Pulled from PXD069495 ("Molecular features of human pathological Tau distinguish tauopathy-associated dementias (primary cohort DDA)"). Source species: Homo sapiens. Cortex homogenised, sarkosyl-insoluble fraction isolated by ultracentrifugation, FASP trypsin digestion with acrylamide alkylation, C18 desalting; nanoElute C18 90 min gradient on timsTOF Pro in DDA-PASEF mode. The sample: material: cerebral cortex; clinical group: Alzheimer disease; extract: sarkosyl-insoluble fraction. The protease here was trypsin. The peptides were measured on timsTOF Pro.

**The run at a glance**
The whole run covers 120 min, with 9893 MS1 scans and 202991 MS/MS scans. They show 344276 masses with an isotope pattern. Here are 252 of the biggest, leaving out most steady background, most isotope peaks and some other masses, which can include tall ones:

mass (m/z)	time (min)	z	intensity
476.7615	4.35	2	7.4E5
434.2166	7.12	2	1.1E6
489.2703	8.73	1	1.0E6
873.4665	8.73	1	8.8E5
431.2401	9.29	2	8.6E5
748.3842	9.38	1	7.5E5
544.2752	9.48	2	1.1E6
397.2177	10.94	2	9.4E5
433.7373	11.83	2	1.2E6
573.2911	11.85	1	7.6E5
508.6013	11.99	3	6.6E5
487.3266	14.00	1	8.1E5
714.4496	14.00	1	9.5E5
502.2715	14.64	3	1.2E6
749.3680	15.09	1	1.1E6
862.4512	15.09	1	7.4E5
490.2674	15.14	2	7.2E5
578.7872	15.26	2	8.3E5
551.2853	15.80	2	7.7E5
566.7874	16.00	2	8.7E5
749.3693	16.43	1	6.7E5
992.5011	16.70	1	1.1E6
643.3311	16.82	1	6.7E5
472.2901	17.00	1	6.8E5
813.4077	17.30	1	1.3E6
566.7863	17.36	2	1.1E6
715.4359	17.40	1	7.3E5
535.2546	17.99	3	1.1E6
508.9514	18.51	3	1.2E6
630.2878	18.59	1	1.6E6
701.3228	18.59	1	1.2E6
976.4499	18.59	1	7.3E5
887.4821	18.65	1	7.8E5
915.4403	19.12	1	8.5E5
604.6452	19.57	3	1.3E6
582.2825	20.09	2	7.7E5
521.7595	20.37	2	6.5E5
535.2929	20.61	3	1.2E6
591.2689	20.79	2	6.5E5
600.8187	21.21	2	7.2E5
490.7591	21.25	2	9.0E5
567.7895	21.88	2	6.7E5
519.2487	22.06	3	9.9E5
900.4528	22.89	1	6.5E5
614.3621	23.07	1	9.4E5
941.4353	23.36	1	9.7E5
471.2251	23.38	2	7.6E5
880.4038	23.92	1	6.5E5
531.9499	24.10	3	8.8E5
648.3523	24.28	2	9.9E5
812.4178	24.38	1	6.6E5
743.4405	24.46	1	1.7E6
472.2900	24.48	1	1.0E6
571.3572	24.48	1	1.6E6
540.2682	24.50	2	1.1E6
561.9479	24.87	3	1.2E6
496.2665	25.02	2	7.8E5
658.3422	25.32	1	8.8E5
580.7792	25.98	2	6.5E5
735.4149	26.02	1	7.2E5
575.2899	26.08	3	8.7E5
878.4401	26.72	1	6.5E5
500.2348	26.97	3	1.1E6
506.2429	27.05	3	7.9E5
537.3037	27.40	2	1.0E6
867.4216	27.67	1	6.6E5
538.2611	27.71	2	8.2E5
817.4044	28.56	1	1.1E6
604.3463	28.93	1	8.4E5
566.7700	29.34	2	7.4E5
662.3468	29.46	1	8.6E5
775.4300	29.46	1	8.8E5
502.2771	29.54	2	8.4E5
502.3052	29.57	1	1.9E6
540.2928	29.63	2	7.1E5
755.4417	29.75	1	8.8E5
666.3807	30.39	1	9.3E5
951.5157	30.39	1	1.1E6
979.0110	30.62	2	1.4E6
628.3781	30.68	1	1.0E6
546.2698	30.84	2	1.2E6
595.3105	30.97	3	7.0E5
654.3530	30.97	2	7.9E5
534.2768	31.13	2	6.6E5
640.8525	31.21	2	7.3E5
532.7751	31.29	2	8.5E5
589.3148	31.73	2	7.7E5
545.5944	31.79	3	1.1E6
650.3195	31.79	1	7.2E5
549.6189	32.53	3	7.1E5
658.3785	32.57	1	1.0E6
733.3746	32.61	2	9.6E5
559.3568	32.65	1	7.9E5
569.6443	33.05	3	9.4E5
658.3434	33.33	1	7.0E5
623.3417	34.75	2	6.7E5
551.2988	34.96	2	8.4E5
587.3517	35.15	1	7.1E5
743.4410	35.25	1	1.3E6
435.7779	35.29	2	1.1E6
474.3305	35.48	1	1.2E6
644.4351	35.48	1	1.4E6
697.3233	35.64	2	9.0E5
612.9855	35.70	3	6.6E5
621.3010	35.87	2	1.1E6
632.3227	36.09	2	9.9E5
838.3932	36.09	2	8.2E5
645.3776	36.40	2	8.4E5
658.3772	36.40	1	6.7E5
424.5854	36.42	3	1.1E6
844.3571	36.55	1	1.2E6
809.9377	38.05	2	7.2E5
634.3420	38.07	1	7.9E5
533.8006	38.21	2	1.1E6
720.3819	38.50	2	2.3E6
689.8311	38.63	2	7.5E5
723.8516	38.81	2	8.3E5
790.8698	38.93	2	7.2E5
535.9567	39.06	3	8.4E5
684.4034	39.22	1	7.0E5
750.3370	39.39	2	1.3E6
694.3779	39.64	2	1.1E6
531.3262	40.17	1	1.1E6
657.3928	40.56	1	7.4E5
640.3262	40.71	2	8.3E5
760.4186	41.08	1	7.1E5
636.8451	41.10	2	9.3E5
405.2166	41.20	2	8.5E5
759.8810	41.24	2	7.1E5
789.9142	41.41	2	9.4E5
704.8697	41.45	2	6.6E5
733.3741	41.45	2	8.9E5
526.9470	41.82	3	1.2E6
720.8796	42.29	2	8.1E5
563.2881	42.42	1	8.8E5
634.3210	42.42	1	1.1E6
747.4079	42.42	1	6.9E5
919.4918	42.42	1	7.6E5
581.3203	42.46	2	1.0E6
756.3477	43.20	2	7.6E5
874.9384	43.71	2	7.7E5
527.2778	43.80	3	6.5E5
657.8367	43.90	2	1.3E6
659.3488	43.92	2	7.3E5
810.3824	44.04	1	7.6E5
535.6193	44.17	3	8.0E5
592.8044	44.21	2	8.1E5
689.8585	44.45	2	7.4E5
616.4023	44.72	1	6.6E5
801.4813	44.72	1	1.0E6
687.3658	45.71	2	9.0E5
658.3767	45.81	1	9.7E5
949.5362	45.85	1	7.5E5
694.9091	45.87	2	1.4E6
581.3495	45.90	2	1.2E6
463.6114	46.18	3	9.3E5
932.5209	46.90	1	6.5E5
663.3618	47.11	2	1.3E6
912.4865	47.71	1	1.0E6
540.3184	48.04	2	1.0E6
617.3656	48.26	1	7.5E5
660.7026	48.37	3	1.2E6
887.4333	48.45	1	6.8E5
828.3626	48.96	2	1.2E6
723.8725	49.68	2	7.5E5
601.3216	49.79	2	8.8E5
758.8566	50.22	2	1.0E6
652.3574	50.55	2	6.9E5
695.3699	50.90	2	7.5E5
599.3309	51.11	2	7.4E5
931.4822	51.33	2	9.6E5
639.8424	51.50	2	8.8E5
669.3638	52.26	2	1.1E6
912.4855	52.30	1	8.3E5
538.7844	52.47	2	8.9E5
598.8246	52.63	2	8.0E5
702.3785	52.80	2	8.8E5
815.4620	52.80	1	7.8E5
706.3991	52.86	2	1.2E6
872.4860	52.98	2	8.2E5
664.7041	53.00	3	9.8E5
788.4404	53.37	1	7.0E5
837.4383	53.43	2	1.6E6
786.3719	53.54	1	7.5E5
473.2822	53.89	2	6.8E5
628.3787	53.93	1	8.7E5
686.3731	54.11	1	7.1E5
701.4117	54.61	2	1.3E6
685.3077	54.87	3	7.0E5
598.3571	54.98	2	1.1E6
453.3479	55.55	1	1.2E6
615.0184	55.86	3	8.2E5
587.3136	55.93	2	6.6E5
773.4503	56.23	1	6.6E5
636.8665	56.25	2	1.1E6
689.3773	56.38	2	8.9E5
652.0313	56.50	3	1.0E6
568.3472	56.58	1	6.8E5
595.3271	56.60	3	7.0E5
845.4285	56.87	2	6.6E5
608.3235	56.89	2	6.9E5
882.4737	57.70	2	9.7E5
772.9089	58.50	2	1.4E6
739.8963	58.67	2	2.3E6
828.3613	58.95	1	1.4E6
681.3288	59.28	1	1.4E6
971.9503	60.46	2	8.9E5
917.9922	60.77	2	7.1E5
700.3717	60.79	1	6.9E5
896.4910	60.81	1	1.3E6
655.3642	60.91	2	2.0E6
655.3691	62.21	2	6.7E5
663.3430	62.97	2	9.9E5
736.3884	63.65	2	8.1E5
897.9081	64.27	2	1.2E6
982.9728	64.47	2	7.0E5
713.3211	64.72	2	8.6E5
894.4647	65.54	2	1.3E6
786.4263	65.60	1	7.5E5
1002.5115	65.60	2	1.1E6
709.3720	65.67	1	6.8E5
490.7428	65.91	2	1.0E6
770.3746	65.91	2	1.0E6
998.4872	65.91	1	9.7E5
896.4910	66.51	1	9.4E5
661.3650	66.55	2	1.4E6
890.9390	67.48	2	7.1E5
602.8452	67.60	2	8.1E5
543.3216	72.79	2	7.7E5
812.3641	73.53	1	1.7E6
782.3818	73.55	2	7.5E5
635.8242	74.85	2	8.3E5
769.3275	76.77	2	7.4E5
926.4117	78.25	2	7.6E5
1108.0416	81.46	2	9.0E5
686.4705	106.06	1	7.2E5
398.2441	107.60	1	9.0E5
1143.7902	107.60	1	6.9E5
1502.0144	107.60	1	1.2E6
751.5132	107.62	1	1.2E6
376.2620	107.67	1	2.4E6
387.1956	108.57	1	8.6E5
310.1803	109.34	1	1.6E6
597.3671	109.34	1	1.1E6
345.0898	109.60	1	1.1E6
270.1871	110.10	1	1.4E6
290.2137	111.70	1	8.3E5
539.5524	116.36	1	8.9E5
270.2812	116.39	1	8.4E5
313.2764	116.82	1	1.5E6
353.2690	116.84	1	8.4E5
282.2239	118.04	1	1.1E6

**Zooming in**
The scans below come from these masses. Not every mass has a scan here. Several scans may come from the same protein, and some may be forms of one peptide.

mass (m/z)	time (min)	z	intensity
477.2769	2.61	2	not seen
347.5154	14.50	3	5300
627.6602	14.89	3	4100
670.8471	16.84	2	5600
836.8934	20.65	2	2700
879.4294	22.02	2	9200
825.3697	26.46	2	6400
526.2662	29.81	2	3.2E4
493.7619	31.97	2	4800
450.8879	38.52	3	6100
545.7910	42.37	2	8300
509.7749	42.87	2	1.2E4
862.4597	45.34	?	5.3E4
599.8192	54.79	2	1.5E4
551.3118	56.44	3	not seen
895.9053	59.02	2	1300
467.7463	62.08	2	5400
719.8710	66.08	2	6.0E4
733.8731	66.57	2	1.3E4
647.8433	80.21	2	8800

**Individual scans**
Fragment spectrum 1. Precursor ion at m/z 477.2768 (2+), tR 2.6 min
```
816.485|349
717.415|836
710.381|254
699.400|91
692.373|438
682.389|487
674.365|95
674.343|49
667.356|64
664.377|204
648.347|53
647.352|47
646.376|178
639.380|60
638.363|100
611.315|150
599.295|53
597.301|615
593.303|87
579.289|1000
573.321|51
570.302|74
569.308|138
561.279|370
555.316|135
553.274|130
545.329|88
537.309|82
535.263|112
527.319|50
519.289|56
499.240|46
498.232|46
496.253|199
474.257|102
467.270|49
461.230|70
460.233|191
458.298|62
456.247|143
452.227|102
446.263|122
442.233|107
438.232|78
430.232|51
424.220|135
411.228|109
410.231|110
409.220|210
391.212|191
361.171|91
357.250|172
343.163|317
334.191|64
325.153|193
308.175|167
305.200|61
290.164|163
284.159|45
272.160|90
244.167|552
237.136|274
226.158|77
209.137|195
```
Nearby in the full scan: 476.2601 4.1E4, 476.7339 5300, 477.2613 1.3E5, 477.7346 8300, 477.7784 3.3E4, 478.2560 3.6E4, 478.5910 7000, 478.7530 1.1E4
Interpreted peaks: a2 at 209.137, y2-H2O at 226.158, b2 at 237.136, y2 at 244.167, int(VAT) at 272.160, b3-H2O at 290.164, b3 at 308.175, y3 at 357.250, int(ATST) at 361.171, b4-H2O at 391.212, b4 at 409.220, y4 at 458.298, b5 at 496.253, y5-H2O at 527.319, y5 at 545.329, a6 at 569.308, b6-H2O at 579.289, b6 at 597.301, y6 at 646.376, a7 at 682.389, b7-H2O at 692.373, y7-H2O at 699.400, b7 at 710.381, y7 at 717.415, y8 at 816.485
Leading candidate: HVATSTLPK (very strong, 99%)
Protein: G-protein coupled receptor 37-like 1 (GPR37L1, O60883)

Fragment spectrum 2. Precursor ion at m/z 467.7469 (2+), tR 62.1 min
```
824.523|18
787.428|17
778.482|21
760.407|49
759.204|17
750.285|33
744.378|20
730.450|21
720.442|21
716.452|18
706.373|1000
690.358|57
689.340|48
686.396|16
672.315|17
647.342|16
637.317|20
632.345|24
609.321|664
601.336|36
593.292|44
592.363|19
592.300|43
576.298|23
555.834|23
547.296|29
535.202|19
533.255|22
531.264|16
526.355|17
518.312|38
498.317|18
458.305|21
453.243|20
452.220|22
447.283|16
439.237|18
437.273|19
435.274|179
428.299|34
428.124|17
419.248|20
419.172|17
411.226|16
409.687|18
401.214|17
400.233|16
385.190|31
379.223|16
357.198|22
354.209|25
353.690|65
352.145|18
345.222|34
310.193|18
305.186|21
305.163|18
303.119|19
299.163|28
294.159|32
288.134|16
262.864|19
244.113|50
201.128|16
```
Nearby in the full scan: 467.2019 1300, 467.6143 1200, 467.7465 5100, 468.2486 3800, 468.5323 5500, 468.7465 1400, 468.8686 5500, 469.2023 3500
Interpreted peaks: y4++ at 305.163, y5++ at 353.690, int(IPC(+71.04)) at 385.190, y3 at 435.274, y4-NH3 at 592.300, y4 at 609.321, y5-NH3 at 689.340, y5 at 706.373
Leading candidate: DIPC(+71.04)IFR (weak, 60%); alternatively something unlisted (weak, 40%)
Protein: Serine/threonine-protein kinase MRCK beta (CDC42BPB, Q9Y5S2) (or a close relative), if the peptide is right

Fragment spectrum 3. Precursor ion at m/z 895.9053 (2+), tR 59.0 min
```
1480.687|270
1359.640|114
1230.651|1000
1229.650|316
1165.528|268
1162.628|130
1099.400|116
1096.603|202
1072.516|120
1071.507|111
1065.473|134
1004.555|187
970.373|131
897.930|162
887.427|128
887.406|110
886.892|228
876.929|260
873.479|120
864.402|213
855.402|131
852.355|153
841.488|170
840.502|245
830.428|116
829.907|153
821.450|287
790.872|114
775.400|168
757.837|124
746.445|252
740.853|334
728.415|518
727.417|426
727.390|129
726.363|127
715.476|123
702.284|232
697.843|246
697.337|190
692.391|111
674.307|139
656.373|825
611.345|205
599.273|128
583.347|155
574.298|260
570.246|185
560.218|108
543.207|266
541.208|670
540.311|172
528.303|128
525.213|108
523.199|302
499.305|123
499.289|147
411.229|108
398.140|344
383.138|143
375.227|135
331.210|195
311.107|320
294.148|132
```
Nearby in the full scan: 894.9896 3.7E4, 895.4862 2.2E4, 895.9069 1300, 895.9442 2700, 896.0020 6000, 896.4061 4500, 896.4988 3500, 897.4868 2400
Interpreted peaks: b2 at 311.107, y3 at 375.227, b3 at 398.140, y7++ at 411.229, y5-NH3 at 528.303, y6 at 692.391, y12++ at 697.337, y12++ iso1 at 697.843, y13++ at 740.853, y7 at 821.450, parent-H2O++ at 886.892, parent-NH3++ at 887.406, b8 at 970.373, b9 at 1099.400, y13 at 1480.687
Leading candidate: YM(+15.99)SPM(+15.99)EAQEFGILDK (strong, 90%)
Protein: ATP-dependent Clp protease proteolytic subunit, mitochondrial (CLPP, Q16740)
Probable second peptide in the scan: EPC(+71.04)GTPEYLAPEVVGR [z=2] - y3 at 331.210, y6 at 656.373, y7 at 727.417, y8 at 840.502, y11 at 1229.650

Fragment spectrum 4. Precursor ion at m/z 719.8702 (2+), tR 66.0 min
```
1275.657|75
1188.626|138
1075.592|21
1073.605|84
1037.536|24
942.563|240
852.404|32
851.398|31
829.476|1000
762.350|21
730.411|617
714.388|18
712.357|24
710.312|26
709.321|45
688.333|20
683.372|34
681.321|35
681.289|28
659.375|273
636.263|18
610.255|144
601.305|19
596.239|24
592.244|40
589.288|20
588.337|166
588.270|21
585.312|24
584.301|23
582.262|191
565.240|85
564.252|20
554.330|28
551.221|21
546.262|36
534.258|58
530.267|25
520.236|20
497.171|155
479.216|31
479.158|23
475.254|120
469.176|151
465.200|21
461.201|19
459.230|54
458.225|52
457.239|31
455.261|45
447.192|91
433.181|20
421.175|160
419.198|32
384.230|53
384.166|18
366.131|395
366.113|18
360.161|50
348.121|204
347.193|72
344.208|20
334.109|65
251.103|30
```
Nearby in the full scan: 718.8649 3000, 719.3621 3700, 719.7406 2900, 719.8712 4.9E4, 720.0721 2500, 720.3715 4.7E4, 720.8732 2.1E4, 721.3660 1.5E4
Interpreted peaks: b2 at 251.103, int(SDM) at 334.109, y3 at 347.193, b3-H2O at 348.121, int(DMI) at 360.161, b3 at 366.131, int(SDMI) at 447.192, y4-H2O at 457.239, y4-NH3 at 458.225, int(DMIV) at 459.230, a4 at 469.176, y4 at 475.254, b4-H2O at 479.158, b4 at 497.171, a5 at 582.262, y5 at 588.337, b5-H2O at 592.244, b5 at 610.255, y6 at 659.375, b6 at 709.321, y7 at 730.411, b7-H2O at 762.350, y8 at 829.476, b8 at 851.398, b8 iso1 at 852.404, y9 at 942.563, y10 at 1073.605, y11 at 1188.626, y12 at 1275.657
Leading candidate: YSDMIVAAIQAEK (very strong, 99%)
Protein: Histone H1.0 (H1-0, P07305)

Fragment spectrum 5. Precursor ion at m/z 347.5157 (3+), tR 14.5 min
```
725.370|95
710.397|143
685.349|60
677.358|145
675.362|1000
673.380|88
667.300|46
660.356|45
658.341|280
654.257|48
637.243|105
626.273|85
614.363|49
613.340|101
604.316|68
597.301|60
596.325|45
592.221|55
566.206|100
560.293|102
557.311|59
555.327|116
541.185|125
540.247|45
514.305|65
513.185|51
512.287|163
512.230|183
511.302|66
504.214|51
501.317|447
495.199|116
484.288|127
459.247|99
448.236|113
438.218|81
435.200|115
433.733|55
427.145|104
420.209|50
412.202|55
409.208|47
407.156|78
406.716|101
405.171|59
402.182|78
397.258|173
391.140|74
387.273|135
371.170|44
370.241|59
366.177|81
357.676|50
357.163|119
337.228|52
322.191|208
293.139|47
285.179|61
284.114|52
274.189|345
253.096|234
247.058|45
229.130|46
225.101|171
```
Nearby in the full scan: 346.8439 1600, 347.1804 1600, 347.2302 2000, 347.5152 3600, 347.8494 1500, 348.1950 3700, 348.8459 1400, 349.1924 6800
Interpreted peaks: y2 at 274.189, b3 at 366.177, y3-NH3 at 370.241, y3 at 387.273, int(C(+71.04)NI) at 402.182, y6++ at 406.716, y4-NH3 at 484.288, y4 at 501.317, int(DHC(+71.04)N) at 541.185, a5 at 626.273, b5-NH3 at 637.243, b5 at 654.257, y5-NH3 at 658.341, y5 at 675.362
Leading candidate: LDHC(+71.04)NIVR (very strong, 99%)
Protein: Glycogen synthase kinase-3 alpha (GSK3A, P49840) (or a close relative)

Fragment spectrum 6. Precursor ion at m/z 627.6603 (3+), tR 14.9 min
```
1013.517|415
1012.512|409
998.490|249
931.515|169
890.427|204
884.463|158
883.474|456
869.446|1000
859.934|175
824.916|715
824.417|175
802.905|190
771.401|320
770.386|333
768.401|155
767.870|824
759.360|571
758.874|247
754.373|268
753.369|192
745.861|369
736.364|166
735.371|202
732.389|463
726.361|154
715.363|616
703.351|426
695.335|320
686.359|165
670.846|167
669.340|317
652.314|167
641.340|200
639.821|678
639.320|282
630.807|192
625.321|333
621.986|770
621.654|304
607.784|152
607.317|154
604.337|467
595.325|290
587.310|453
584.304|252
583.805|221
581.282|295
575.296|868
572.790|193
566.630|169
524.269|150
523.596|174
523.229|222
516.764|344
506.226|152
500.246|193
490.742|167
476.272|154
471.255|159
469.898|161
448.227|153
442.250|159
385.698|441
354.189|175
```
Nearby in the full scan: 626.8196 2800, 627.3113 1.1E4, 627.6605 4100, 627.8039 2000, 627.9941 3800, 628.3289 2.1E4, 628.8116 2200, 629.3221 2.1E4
Interpreted peaks: b9++ at 385.698, y4 at 476.272, y8-H2O++ at 490.742, int(EHQQ) at 523.229, b12++ at 575.296, b7-NH3 at 581.282, y5-NH3 at 587.310, y5 at 604.337, parent-H2O+++ at 621.654, parent-NH3+++ at 621.986, b13-NH3++ at 630.807, b13++ at 639.320, b8-NH3 at 652.314, b8 at 669.340, y12++ at 670.846, b14++ at 703.351, y6-NH3 at 715.363, y14-NH3++ at 726.361, y6 at 732.389, b9-NH3 at 753.369, b15-H2O++ at 758.874, b15-NH3++ at 759.360, b15++ at 767.870, b9 at 770.386, b16++ at 824.417, y7 at 869.446, b10 at 883.474, y8 at 998.490, b11 at 1012.512, b11 iso1 at 1013.517
Leading candidate: QGGR(+14.02)GAGATLEHQQEISK (moderate, 80%); alternatively something unlisted (very weak, 20%)
Protein: Serine/threonine-protein kinase MRCK beta (CDC42BPB, Q9Y5S2), if the peptide is right

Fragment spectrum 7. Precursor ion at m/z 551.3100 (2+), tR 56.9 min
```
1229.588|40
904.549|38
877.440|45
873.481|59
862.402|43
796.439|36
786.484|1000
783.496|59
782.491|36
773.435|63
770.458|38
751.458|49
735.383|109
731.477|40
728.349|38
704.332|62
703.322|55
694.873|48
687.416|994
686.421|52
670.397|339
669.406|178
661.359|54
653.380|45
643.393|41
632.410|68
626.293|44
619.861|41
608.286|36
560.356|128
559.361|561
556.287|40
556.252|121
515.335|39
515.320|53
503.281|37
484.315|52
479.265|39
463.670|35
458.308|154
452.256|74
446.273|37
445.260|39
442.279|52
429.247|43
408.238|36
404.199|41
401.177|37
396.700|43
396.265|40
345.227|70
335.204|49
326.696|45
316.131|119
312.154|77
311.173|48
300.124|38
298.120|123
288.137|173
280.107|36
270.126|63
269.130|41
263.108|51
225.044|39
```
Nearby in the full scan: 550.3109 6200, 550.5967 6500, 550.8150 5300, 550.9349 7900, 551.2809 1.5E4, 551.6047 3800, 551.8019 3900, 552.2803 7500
Interpreted peaks: a2 at 288.137, b2-H2O at 298.120, b2 at 316.131, y6-H2O++ at 335.204, y3 at 345.227, y4 at 458.308, y5 at 559.361, b5-H2O at 626.293, y6-H2O at 669.406, y6-NH3 at 670.397, y6 at 687.416, y7 at 786.484
Leading candidate: EWVQTIGLR (very strong, 99%)
Protein: Serine/threonine-protein kinase MRCK beta (CDC42BPB, Q9Y5S2)

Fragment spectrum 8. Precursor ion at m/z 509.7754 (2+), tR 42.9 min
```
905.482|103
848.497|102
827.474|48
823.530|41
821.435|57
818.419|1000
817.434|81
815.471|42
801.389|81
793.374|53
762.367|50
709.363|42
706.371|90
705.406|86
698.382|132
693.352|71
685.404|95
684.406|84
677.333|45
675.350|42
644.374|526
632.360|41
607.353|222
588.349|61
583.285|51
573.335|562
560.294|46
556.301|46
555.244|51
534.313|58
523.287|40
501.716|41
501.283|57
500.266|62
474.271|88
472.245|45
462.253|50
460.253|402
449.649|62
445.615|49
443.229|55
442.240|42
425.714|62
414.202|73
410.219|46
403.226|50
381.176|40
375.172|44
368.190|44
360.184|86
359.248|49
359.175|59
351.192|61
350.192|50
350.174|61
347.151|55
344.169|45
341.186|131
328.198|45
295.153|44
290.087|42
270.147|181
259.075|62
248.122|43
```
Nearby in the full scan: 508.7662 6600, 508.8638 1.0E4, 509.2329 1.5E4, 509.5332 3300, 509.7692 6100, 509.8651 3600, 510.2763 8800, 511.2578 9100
Interpreted peaks: int(LC(+71.04)A) at 359.175, b3 at 375.172, y3 at 403.226, y4-H2O at 442.240, y4-NH3 at 443.229, y4 at 460.253, y5 at 573.335, y6 at 644.374, y7-NH3 at 801.389, y7 at 818.419
Leading candidate: SLC(+71.04)ALGIDR (very strong, 99%)
Protein: G-protein coupled receptor 37-like 1 (GPR37L1, O60883)

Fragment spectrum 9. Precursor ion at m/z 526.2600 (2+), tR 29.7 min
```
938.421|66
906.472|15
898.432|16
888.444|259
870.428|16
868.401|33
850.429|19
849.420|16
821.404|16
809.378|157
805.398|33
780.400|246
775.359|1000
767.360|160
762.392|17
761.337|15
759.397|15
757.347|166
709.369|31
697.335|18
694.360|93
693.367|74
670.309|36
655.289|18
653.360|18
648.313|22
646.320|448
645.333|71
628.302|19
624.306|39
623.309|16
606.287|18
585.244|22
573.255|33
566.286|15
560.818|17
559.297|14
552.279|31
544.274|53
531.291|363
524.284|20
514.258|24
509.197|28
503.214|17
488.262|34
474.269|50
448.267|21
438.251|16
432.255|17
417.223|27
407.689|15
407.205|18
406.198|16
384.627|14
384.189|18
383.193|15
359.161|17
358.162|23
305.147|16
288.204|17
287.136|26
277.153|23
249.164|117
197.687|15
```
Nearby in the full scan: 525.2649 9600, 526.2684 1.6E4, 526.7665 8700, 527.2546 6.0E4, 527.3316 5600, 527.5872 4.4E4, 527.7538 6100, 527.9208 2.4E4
Interpreted peaks: a2 at 249.164, b2 at 277.153, y2-NH3 at 287.136, int(LED) at 358.162, b3 at 406.198, y4 at 474.269, b4-H2O at 503.214, y5-NH3 at 514.258, y5 at 531.291, y6-H2O at 628.302, y6 at 646.320, y7-H2O at 757.347, y7 at 775.359, y8-H2O at 870.428, y8 at 888.444
Leading candidate: YLEDGGLER (strong, 90%)

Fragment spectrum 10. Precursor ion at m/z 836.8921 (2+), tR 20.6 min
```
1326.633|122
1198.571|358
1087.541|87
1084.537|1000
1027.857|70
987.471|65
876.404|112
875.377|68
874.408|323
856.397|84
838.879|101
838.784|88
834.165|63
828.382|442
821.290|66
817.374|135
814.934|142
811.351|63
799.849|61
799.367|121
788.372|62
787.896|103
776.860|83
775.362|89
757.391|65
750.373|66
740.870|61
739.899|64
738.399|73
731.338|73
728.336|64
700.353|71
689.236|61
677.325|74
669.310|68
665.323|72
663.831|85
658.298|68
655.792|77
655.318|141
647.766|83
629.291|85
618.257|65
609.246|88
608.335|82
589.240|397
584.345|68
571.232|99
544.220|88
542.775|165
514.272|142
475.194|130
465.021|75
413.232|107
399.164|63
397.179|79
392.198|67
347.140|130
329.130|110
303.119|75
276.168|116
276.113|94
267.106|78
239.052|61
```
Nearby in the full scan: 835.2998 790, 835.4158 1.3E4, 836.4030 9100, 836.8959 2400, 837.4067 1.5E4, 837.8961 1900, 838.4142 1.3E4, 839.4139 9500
Interpreted peaks: y2 at 276.168, b3-H2O at 329.130, b3 at 347.140, y3 at 413.232, b4 at 475.194, y4 at 514.272, y10++ at 542.775, b5-H2O at 571.232, b5 at 589.240, y5 at 629.291, y12-NH3++ at 655.318, y12++ at 663.831, y14-H2O++ at 740.870, b7 at 799.367, y7 at 817.374, parent-NH3++ at 828.382, b8 at 856.397, y8 at 874.408, y9 at 987.471, y10 at 1084.537, y11 at 1198.571, y12 at 1326.633
Leading candidate: C(+71.04)TAQNPLGSTDTHTR (very strong, 99%)
Protein: Immunoglobulin superfamily member 21 (IGSF21, Q96ID5)

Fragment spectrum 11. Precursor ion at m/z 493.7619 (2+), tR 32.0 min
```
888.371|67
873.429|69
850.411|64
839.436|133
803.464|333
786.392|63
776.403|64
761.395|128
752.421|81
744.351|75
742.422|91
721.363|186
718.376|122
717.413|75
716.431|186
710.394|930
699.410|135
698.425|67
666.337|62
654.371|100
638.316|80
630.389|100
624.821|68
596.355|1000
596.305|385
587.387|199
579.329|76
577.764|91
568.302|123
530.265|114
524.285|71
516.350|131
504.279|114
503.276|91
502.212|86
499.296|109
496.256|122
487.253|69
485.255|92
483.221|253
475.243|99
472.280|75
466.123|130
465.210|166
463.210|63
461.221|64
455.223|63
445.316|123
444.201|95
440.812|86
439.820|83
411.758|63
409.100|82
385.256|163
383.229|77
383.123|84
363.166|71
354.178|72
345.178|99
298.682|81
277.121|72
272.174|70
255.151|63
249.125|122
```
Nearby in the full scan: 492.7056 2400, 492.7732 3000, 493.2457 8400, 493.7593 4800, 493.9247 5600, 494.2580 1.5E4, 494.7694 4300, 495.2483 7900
Interpreted peaks: a2 at 249.125, y2 at 272.174, b2 at 277.121, y5++ at 298.682, a3 at 363.166, y3 at 385.256, y4 at 499.296, y5-NH3 at 579.329, y5 at 596.355, y6 at 710.394, y7 at 839.436
Leading candidate: FENPNIPR (very strong, 99%)
Protein: Immunoglobulin superfamily member 21 (IGSF21, Q96ID5)

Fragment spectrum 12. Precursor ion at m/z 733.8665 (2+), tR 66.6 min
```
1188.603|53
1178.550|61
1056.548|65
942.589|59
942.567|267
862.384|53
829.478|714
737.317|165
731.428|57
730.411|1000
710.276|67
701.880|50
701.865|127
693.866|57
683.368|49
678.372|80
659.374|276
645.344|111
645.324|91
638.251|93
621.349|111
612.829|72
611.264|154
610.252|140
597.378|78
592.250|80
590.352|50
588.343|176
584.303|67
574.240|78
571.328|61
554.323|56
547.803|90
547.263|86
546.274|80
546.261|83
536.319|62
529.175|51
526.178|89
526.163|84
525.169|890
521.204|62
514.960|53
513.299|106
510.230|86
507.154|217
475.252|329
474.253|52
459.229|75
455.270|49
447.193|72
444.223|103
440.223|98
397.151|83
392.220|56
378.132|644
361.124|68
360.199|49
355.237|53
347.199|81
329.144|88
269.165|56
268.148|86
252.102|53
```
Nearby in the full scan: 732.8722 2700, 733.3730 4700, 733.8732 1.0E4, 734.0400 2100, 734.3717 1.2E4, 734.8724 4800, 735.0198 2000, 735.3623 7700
Relative to scan 4, the neutral mass is about 27.99 Da heavier. The peaks in common include that scan's y3, y4, y5, y6, y7, y8 and y9. Shifted by that mass: scan 4's b4 to 525.169, b5 to 638.251, b6 to 737.317.
Interpreted peaks: int(QAE) at 329.144, y3 at 347.199, int(IVAA) at 355.237, int(SDMI) at 447.193, int(DMIV) at 459.229, y4 at 475.252, b4-H2O at 507.154, b4 at 525.169, y5 at 588.343, a5 at 610.252, b5 at 638.251, y6 at 659.374, y7 at 730.411, b6 at 737.317, y8 at 829.478, y9 at 942.567
Leading candidate: (+27.99)-YSDMIVAAIQAEK (moderate, 80%); alternatively YS(+27.99)DMIVAAIQAEK (very weak, 10%)
The doubt is over which residue is modified.
Protein: Histone H1.0 (H1-0, P07305)

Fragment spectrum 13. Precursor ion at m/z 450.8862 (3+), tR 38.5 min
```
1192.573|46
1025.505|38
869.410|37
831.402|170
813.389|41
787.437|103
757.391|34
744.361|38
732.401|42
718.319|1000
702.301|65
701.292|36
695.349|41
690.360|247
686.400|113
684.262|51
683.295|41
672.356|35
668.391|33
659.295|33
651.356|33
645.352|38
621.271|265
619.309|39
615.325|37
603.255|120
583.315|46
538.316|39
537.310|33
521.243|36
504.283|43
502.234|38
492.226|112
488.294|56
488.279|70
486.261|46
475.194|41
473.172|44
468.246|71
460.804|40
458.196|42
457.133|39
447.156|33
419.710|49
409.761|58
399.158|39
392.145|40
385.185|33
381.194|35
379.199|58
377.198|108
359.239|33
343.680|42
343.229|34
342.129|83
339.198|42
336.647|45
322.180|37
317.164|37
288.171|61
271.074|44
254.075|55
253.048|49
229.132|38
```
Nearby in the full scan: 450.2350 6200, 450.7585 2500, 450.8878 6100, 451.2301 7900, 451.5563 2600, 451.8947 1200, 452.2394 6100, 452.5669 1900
Interpreted peaks: y2-NH3 at 229.132, b5++ at 317.164, int(PED) at 342.129, y3 at 377.198, b3 at 392.145, int(EDMA) at 447.156, int(PEDM) at 473.172, y4-NH3 at 475.194, y4 at 492.226, b4-H2O at 502.234, y5-H2O at 603.255, b5-H2O at 615.325, y5 at 621.271, y6-NH3 at 701.292, y6 at 718.319, y7-H2O at 813.389, y7 at 831.402
Leading candidate: FEDKLPEDMAR (very strong, 99%)
Protein: Serine/threonine-protein kinase MRCK beta (CDC42BPB, Q9Y5S2)

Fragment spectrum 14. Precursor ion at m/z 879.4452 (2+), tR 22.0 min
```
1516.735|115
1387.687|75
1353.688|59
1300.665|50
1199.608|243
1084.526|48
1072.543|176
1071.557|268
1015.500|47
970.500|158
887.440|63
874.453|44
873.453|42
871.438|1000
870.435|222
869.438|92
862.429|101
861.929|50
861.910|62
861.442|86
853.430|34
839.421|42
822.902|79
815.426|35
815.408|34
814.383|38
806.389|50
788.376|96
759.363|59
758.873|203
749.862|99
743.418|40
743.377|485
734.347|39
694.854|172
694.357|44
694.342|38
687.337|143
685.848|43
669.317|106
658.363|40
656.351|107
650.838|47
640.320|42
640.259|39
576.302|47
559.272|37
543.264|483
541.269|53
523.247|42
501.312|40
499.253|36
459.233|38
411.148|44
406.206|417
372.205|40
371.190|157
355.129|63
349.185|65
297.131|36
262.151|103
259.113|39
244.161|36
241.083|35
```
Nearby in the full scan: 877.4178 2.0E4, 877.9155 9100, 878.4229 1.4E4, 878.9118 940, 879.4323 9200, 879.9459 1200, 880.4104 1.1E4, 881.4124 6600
Interpreted peaks: y2 at 262.151, y3 at 349.185, b3 at 371.190, y4 at 406.206, b5-H2O at 541.269, y5 at 543.264, b5 at 559.272, y12++ at 650.838, y6 at 656.351, b6-H2O at 669.317, y13-NH3++ at 685.848, b6 at 687.337, y13++ at 694.357, y7 at 743.377, y14-H2O++ at 749.862, y14++ at 758.873, b7 at 788.376, y15-NH3++ at 814.383, y15++ at 822.902, y8-H2O at 853.430, b8-H2O at 869.438, parent-H2O++ at 870.435, y8 at 871.438, b8 at 887.440, y9 at 970.500, b9 at 1015.500, y10 at 1071.557, b10-H2O at 1084.526, y11 at 1199.608, y12 at 1300.665, y13 at 1387.687, y14 at 1516.735
Leading candidate: LQESTQTVQSLHGSSR (very strong, 99%)
Protein: Serine/threonine-protein kinase MRCK beta (CDC42BPB, Q9Y5S2)

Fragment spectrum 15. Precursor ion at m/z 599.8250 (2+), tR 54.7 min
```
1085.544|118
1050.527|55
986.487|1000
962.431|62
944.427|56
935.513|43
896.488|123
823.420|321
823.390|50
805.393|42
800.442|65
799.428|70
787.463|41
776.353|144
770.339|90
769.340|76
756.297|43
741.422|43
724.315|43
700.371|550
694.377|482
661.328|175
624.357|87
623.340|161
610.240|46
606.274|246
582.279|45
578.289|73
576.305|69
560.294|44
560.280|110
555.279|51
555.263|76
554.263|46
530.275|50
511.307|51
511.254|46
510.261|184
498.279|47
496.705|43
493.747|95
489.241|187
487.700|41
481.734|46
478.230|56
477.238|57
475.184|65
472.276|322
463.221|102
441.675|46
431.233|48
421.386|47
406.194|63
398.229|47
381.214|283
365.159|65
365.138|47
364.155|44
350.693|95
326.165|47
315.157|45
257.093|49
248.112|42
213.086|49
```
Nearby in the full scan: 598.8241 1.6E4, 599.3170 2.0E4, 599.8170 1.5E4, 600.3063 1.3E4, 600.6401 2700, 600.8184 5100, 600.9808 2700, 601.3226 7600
Interpreted peaks: y3 at 381.214, int(VYEA) at 463.221, int(YEAL) at 477.238, y8++ at 493.747, y4 at 510.261, b5 at 576.305, y5 at 623.340, y6 at 694.377, y7 at 823.420, y8 at 986.487, y9 at 1085.544
Leading candidate: LVYEALEYAK (very strong, 99%)
Protein: Regulator of microtubule dynamics protein 1 (RMDN1, Q96DB5)

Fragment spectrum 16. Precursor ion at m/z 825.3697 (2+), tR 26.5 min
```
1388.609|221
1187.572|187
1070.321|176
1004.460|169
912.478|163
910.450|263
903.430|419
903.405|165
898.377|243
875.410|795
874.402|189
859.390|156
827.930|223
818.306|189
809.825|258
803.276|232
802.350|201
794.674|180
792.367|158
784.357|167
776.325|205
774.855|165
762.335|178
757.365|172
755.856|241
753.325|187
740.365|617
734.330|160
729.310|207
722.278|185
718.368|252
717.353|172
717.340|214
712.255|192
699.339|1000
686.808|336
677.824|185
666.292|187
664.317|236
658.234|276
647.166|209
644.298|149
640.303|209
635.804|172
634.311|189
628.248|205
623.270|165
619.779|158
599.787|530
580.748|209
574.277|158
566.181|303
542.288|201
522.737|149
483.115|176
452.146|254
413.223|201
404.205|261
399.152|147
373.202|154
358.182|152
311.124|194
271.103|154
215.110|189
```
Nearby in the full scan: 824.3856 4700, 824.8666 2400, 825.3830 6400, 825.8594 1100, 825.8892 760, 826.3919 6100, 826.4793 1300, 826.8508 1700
Interpreted peaks: no ion series assigned
Leading candidate: none found

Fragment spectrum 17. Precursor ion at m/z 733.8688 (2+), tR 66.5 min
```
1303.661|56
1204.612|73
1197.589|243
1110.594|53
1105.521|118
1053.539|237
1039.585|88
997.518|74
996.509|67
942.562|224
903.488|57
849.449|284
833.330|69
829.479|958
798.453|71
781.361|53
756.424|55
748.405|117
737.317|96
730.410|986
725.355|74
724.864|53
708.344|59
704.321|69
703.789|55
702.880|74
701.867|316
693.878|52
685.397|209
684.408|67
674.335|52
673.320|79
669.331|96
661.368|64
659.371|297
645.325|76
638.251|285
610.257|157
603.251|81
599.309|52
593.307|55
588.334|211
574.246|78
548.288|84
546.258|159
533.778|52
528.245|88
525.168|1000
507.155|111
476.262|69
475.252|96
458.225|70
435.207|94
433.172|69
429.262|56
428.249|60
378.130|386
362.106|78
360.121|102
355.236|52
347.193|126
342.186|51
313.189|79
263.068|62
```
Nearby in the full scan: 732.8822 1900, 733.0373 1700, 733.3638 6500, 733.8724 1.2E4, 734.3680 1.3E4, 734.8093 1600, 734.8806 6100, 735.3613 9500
Interpreted peaks: int(AIQ) at 313.189, y3 at 347.193, int(IVAA) at 355.236, y4-NH3 at 458.225, y4 at 475.252, b4-H2O at 507.155, b4 at 525.168, y5 at 588.334, a5 at 610.257, b5 at 638.251, y6 at 659.371, parent-H2O++ at 724.864, parent-NH3++ at 725.355, y7 at 730.410, b6 at 737.317, y8 at 829.479, y9 at 942.562
Leading candidate: (+27.99)-YSDMIVAAIQAEK (weak, 45%); alternatively YS(+27.99)DMIVAAIQAEK (very weak, 30%); alternatively something unlisted (very weak, 25%)
The doubt is over which residue is modified.
Protein: Histone H1.0 (H1-0, P07305), if the peptide is right

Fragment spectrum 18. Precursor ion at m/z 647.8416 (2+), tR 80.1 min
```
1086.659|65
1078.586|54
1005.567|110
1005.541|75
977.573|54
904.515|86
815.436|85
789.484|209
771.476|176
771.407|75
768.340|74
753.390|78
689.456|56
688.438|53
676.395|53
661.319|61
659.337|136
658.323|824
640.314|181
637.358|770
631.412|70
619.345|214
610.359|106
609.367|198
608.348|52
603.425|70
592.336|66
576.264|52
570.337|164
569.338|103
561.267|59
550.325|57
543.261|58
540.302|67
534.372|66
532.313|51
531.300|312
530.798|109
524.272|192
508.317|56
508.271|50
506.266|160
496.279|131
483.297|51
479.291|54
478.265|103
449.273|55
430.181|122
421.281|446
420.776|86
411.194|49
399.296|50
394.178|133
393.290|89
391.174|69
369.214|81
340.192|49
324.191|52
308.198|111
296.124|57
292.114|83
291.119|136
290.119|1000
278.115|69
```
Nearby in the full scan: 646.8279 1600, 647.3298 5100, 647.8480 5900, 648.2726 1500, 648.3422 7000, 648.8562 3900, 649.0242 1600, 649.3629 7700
Interpreted peaks: y2 at 290.119, b3-H2O at 296.124, int(PPL) at 308.198, int(PLGT) at 369.214, b4 at 411.194, int(PPLL) at 421.281, y4-H2O at 430.181, a5 at 496.279, b5-H2O at 506.266, b5 at 524.272, y5-H2O at 543.261, y5 at 561.267, b6-H2O at 619.345, b6 at 637.358, y6-H2O at 640.314, y6 at 658.323, y7-H2O at 753.390, y7 at 771.407, b9 at 904.515, a10 at 977.573, b10 at 1005.567, y10 at 1078.586
Leading candidate: ESPPLLPLGTPC(+71.04) (very strong, 99%)
Protein: G-protein coupled receptor 37-like 1 (GPR37L1, O60883)

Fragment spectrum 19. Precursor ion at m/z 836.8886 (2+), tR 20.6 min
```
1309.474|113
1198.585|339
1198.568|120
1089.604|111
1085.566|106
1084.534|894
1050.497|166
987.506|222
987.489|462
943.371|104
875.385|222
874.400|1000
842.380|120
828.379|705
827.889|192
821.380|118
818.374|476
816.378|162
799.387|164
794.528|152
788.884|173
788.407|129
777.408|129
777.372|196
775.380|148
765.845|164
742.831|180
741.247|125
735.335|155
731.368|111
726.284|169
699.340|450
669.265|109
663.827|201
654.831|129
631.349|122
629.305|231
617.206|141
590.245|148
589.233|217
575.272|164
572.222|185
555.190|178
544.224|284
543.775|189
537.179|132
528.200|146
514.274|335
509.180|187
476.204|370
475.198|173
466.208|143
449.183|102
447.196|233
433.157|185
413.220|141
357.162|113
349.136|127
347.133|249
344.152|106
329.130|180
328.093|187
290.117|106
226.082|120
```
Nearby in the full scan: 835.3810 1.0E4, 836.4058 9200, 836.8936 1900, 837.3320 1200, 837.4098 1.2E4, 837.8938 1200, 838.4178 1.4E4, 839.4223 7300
Same precursor as scan 10 and at about the same time. Recurring here: scan 10's b5, y4, y5, y8, y9, y10, y11 and y12++.
Interpreted peaks: b3-H2O at 329.130, b3 at 347.133, y3 at 413.220, b4 at 475.198, y4 at 514.274, b5-NH3 at 572.222, b5 at 589.233, y5 at 629.305, y12-H2O++ at 654.831, y12++ at 663.827, b6-NH3 at 669.265, y13++ at 699.340, b7 at 799.387, parent-H2O++ at 827.889, parent-NH3++ at 828.379, y8 at 874.400, y9 at 987.489, y10 at 1084.534, y11 at 1198.585
Leading candidate: C(+71.04)TAQNPLGSTDTHTR (very strong, 99%)
Protein: Immunoglobulin superfamily member 21 (IGSF21, Q96ID5)

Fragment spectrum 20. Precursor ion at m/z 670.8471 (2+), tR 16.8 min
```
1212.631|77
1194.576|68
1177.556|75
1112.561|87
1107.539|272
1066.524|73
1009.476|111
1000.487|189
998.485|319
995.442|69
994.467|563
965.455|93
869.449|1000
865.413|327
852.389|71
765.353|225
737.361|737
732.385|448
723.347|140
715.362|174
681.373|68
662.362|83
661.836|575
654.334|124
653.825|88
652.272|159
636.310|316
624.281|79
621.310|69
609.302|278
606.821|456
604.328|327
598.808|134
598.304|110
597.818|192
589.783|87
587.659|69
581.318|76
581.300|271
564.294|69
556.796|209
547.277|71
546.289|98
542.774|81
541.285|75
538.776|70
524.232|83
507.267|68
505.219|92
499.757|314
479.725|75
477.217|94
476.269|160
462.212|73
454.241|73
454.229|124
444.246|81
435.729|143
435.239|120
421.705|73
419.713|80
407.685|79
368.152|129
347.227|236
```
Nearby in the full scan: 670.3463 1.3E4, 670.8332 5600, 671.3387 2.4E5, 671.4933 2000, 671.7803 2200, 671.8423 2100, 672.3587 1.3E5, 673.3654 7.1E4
Interpreted peaks: y3 at 347.227, b5-H2O at 454.229, y4 at 476.269, y8++ at 499.757, y9-H2O++ at 547.277, y10-H2O++ at 597.818, y10-NH3++ at 598.304, y10-NH3++ iso1 at 598.808, y5 at 604.328, y10++ at 606.821, b6 at 609.302, parent-H2O++ at 661.836, y6-NH3 at 715.362, y6 at 732.385, b7 at 737.361, b8 at 865.413, y7 at 869.449, b9 at 994.467, y8 at 998.485, b10 at 1107.539, b11-NH3 at 1177.556, b11 at 1194.576, y10 at 1212.631
Leading candidate: GATLEHQQEISK (very strong, 99%)
Protein: Serine/threonine-protein kinase MRCK beta (CDC42BPB, Q9Y5S2)

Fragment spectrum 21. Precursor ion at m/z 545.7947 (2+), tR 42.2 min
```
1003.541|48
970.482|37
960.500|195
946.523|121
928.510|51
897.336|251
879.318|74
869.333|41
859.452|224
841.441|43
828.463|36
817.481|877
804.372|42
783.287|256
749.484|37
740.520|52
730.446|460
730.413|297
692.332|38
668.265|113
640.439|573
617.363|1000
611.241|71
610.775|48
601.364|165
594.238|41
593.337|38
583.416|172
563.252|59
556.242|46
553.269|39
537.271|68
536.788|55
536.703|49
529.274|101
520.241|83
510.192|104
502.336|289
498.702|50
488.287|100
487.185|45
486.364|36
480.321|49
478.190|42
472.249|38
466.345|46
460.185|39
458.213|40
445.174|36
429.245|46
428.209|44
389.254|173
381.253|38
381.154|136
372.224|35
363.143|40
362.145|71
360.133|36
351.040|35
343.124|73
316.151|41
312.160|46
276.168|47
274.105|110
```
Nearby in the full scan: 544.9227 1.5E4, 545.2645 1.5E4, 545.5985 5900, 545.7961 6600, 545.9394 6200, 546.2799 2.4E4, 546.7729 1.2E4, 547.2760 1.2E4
Interpreted peaks: b3 at 274.105, y2 at 276.168, int(SID) at 316.151, b4-H2O at 343.124, y3-NH3 at 372.224, y3 at 389.254, y4 at 502.336, parent-H2O++ at 536.788, y5 at 617.363, y6 at 730.446, y7 at 817.481, y8-H2O at 928.510, y8 at 946.523, y9 at 1003.541
Leading candidate: SGESIDIITR (very strong, 99%)
Protein: DNA damage-binding protein 1 (DDB1, Q16531)

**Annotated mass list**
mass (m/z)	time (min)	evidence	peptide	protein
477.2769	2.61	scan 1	HVATSTLPK	GPR37L1
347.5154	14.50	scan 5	LDHC(+71.04)NIVR	GSK3A (or a close relative)
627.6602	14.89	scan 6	QGGR(+14.02)GAGATLEHQQEISK (uncertain)	CDC42BPB, if the peptide is right
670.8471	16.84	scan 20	GATLEHQQEISK	CDC42BPB
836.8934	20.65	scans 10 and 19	C(+71.04)TAQNPLGSTDTHTR	IGSF21
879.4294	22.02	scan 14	LQESTQTVQSLHGSSR	CDC42BPB
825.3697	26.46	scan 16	no label	-
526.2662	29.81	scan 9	YLEDGGLER	-
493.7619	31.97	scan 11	FENPNIPR	IGSF21
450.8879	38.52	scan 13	FEDKLPEDMAR	CDC42BPB
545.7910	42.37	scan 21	SGESIDIITR	DDB1
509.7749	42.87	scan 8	SLC(+71.04)ALGIDR	GPR37L1
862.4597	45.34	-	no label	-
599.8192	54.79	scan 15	LVYEALEYAK	RMDN1
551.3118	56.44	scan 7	EWVQTIGLR	CDC42BPB
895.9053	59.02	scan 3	YM(+15.99)SPM(+15.99)EAQEFGILDK	CLPP
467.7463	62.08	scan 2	DIPC(+71.04)IFR (uncertain)	CDC42BPB (or a close relative), if the peptide is right
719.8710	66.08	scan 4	YSDMIVAAIQAEK	H1-0
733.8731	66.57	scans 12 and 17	(+27.99)-YSDMIVAAIQAEK (site uncertain)	H1-0
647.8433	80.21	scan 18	ESPPLLPLGTPC(+71.04)	GPR37L1

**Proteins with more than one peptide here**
- Scans 1, 8 and 18: 3 peptides of G-protein coupled receptor 37-like 1 (GPR37L1, O60883). These scans cover residues 220-228, 230-238 and 470-481 of its 481 residues.
- Scans 7, 13, 14 and 20: 4 peptides of Serine/threonine-protein kinase MRCK beta (CDC42BPB, Q9Y5S2). These scans cover residues 168-178, 461-476, 674-685 and 1493-1501 of its 1711 residues. Scans 2 and 6 may belong here too.
- Scans 10, 11 and 19: 2 peptides of Immunoglobulin superfamily member 21 (IGSF21, Q96ID5). These scans cover residues 413-427 and 431-438 of its 467 residues.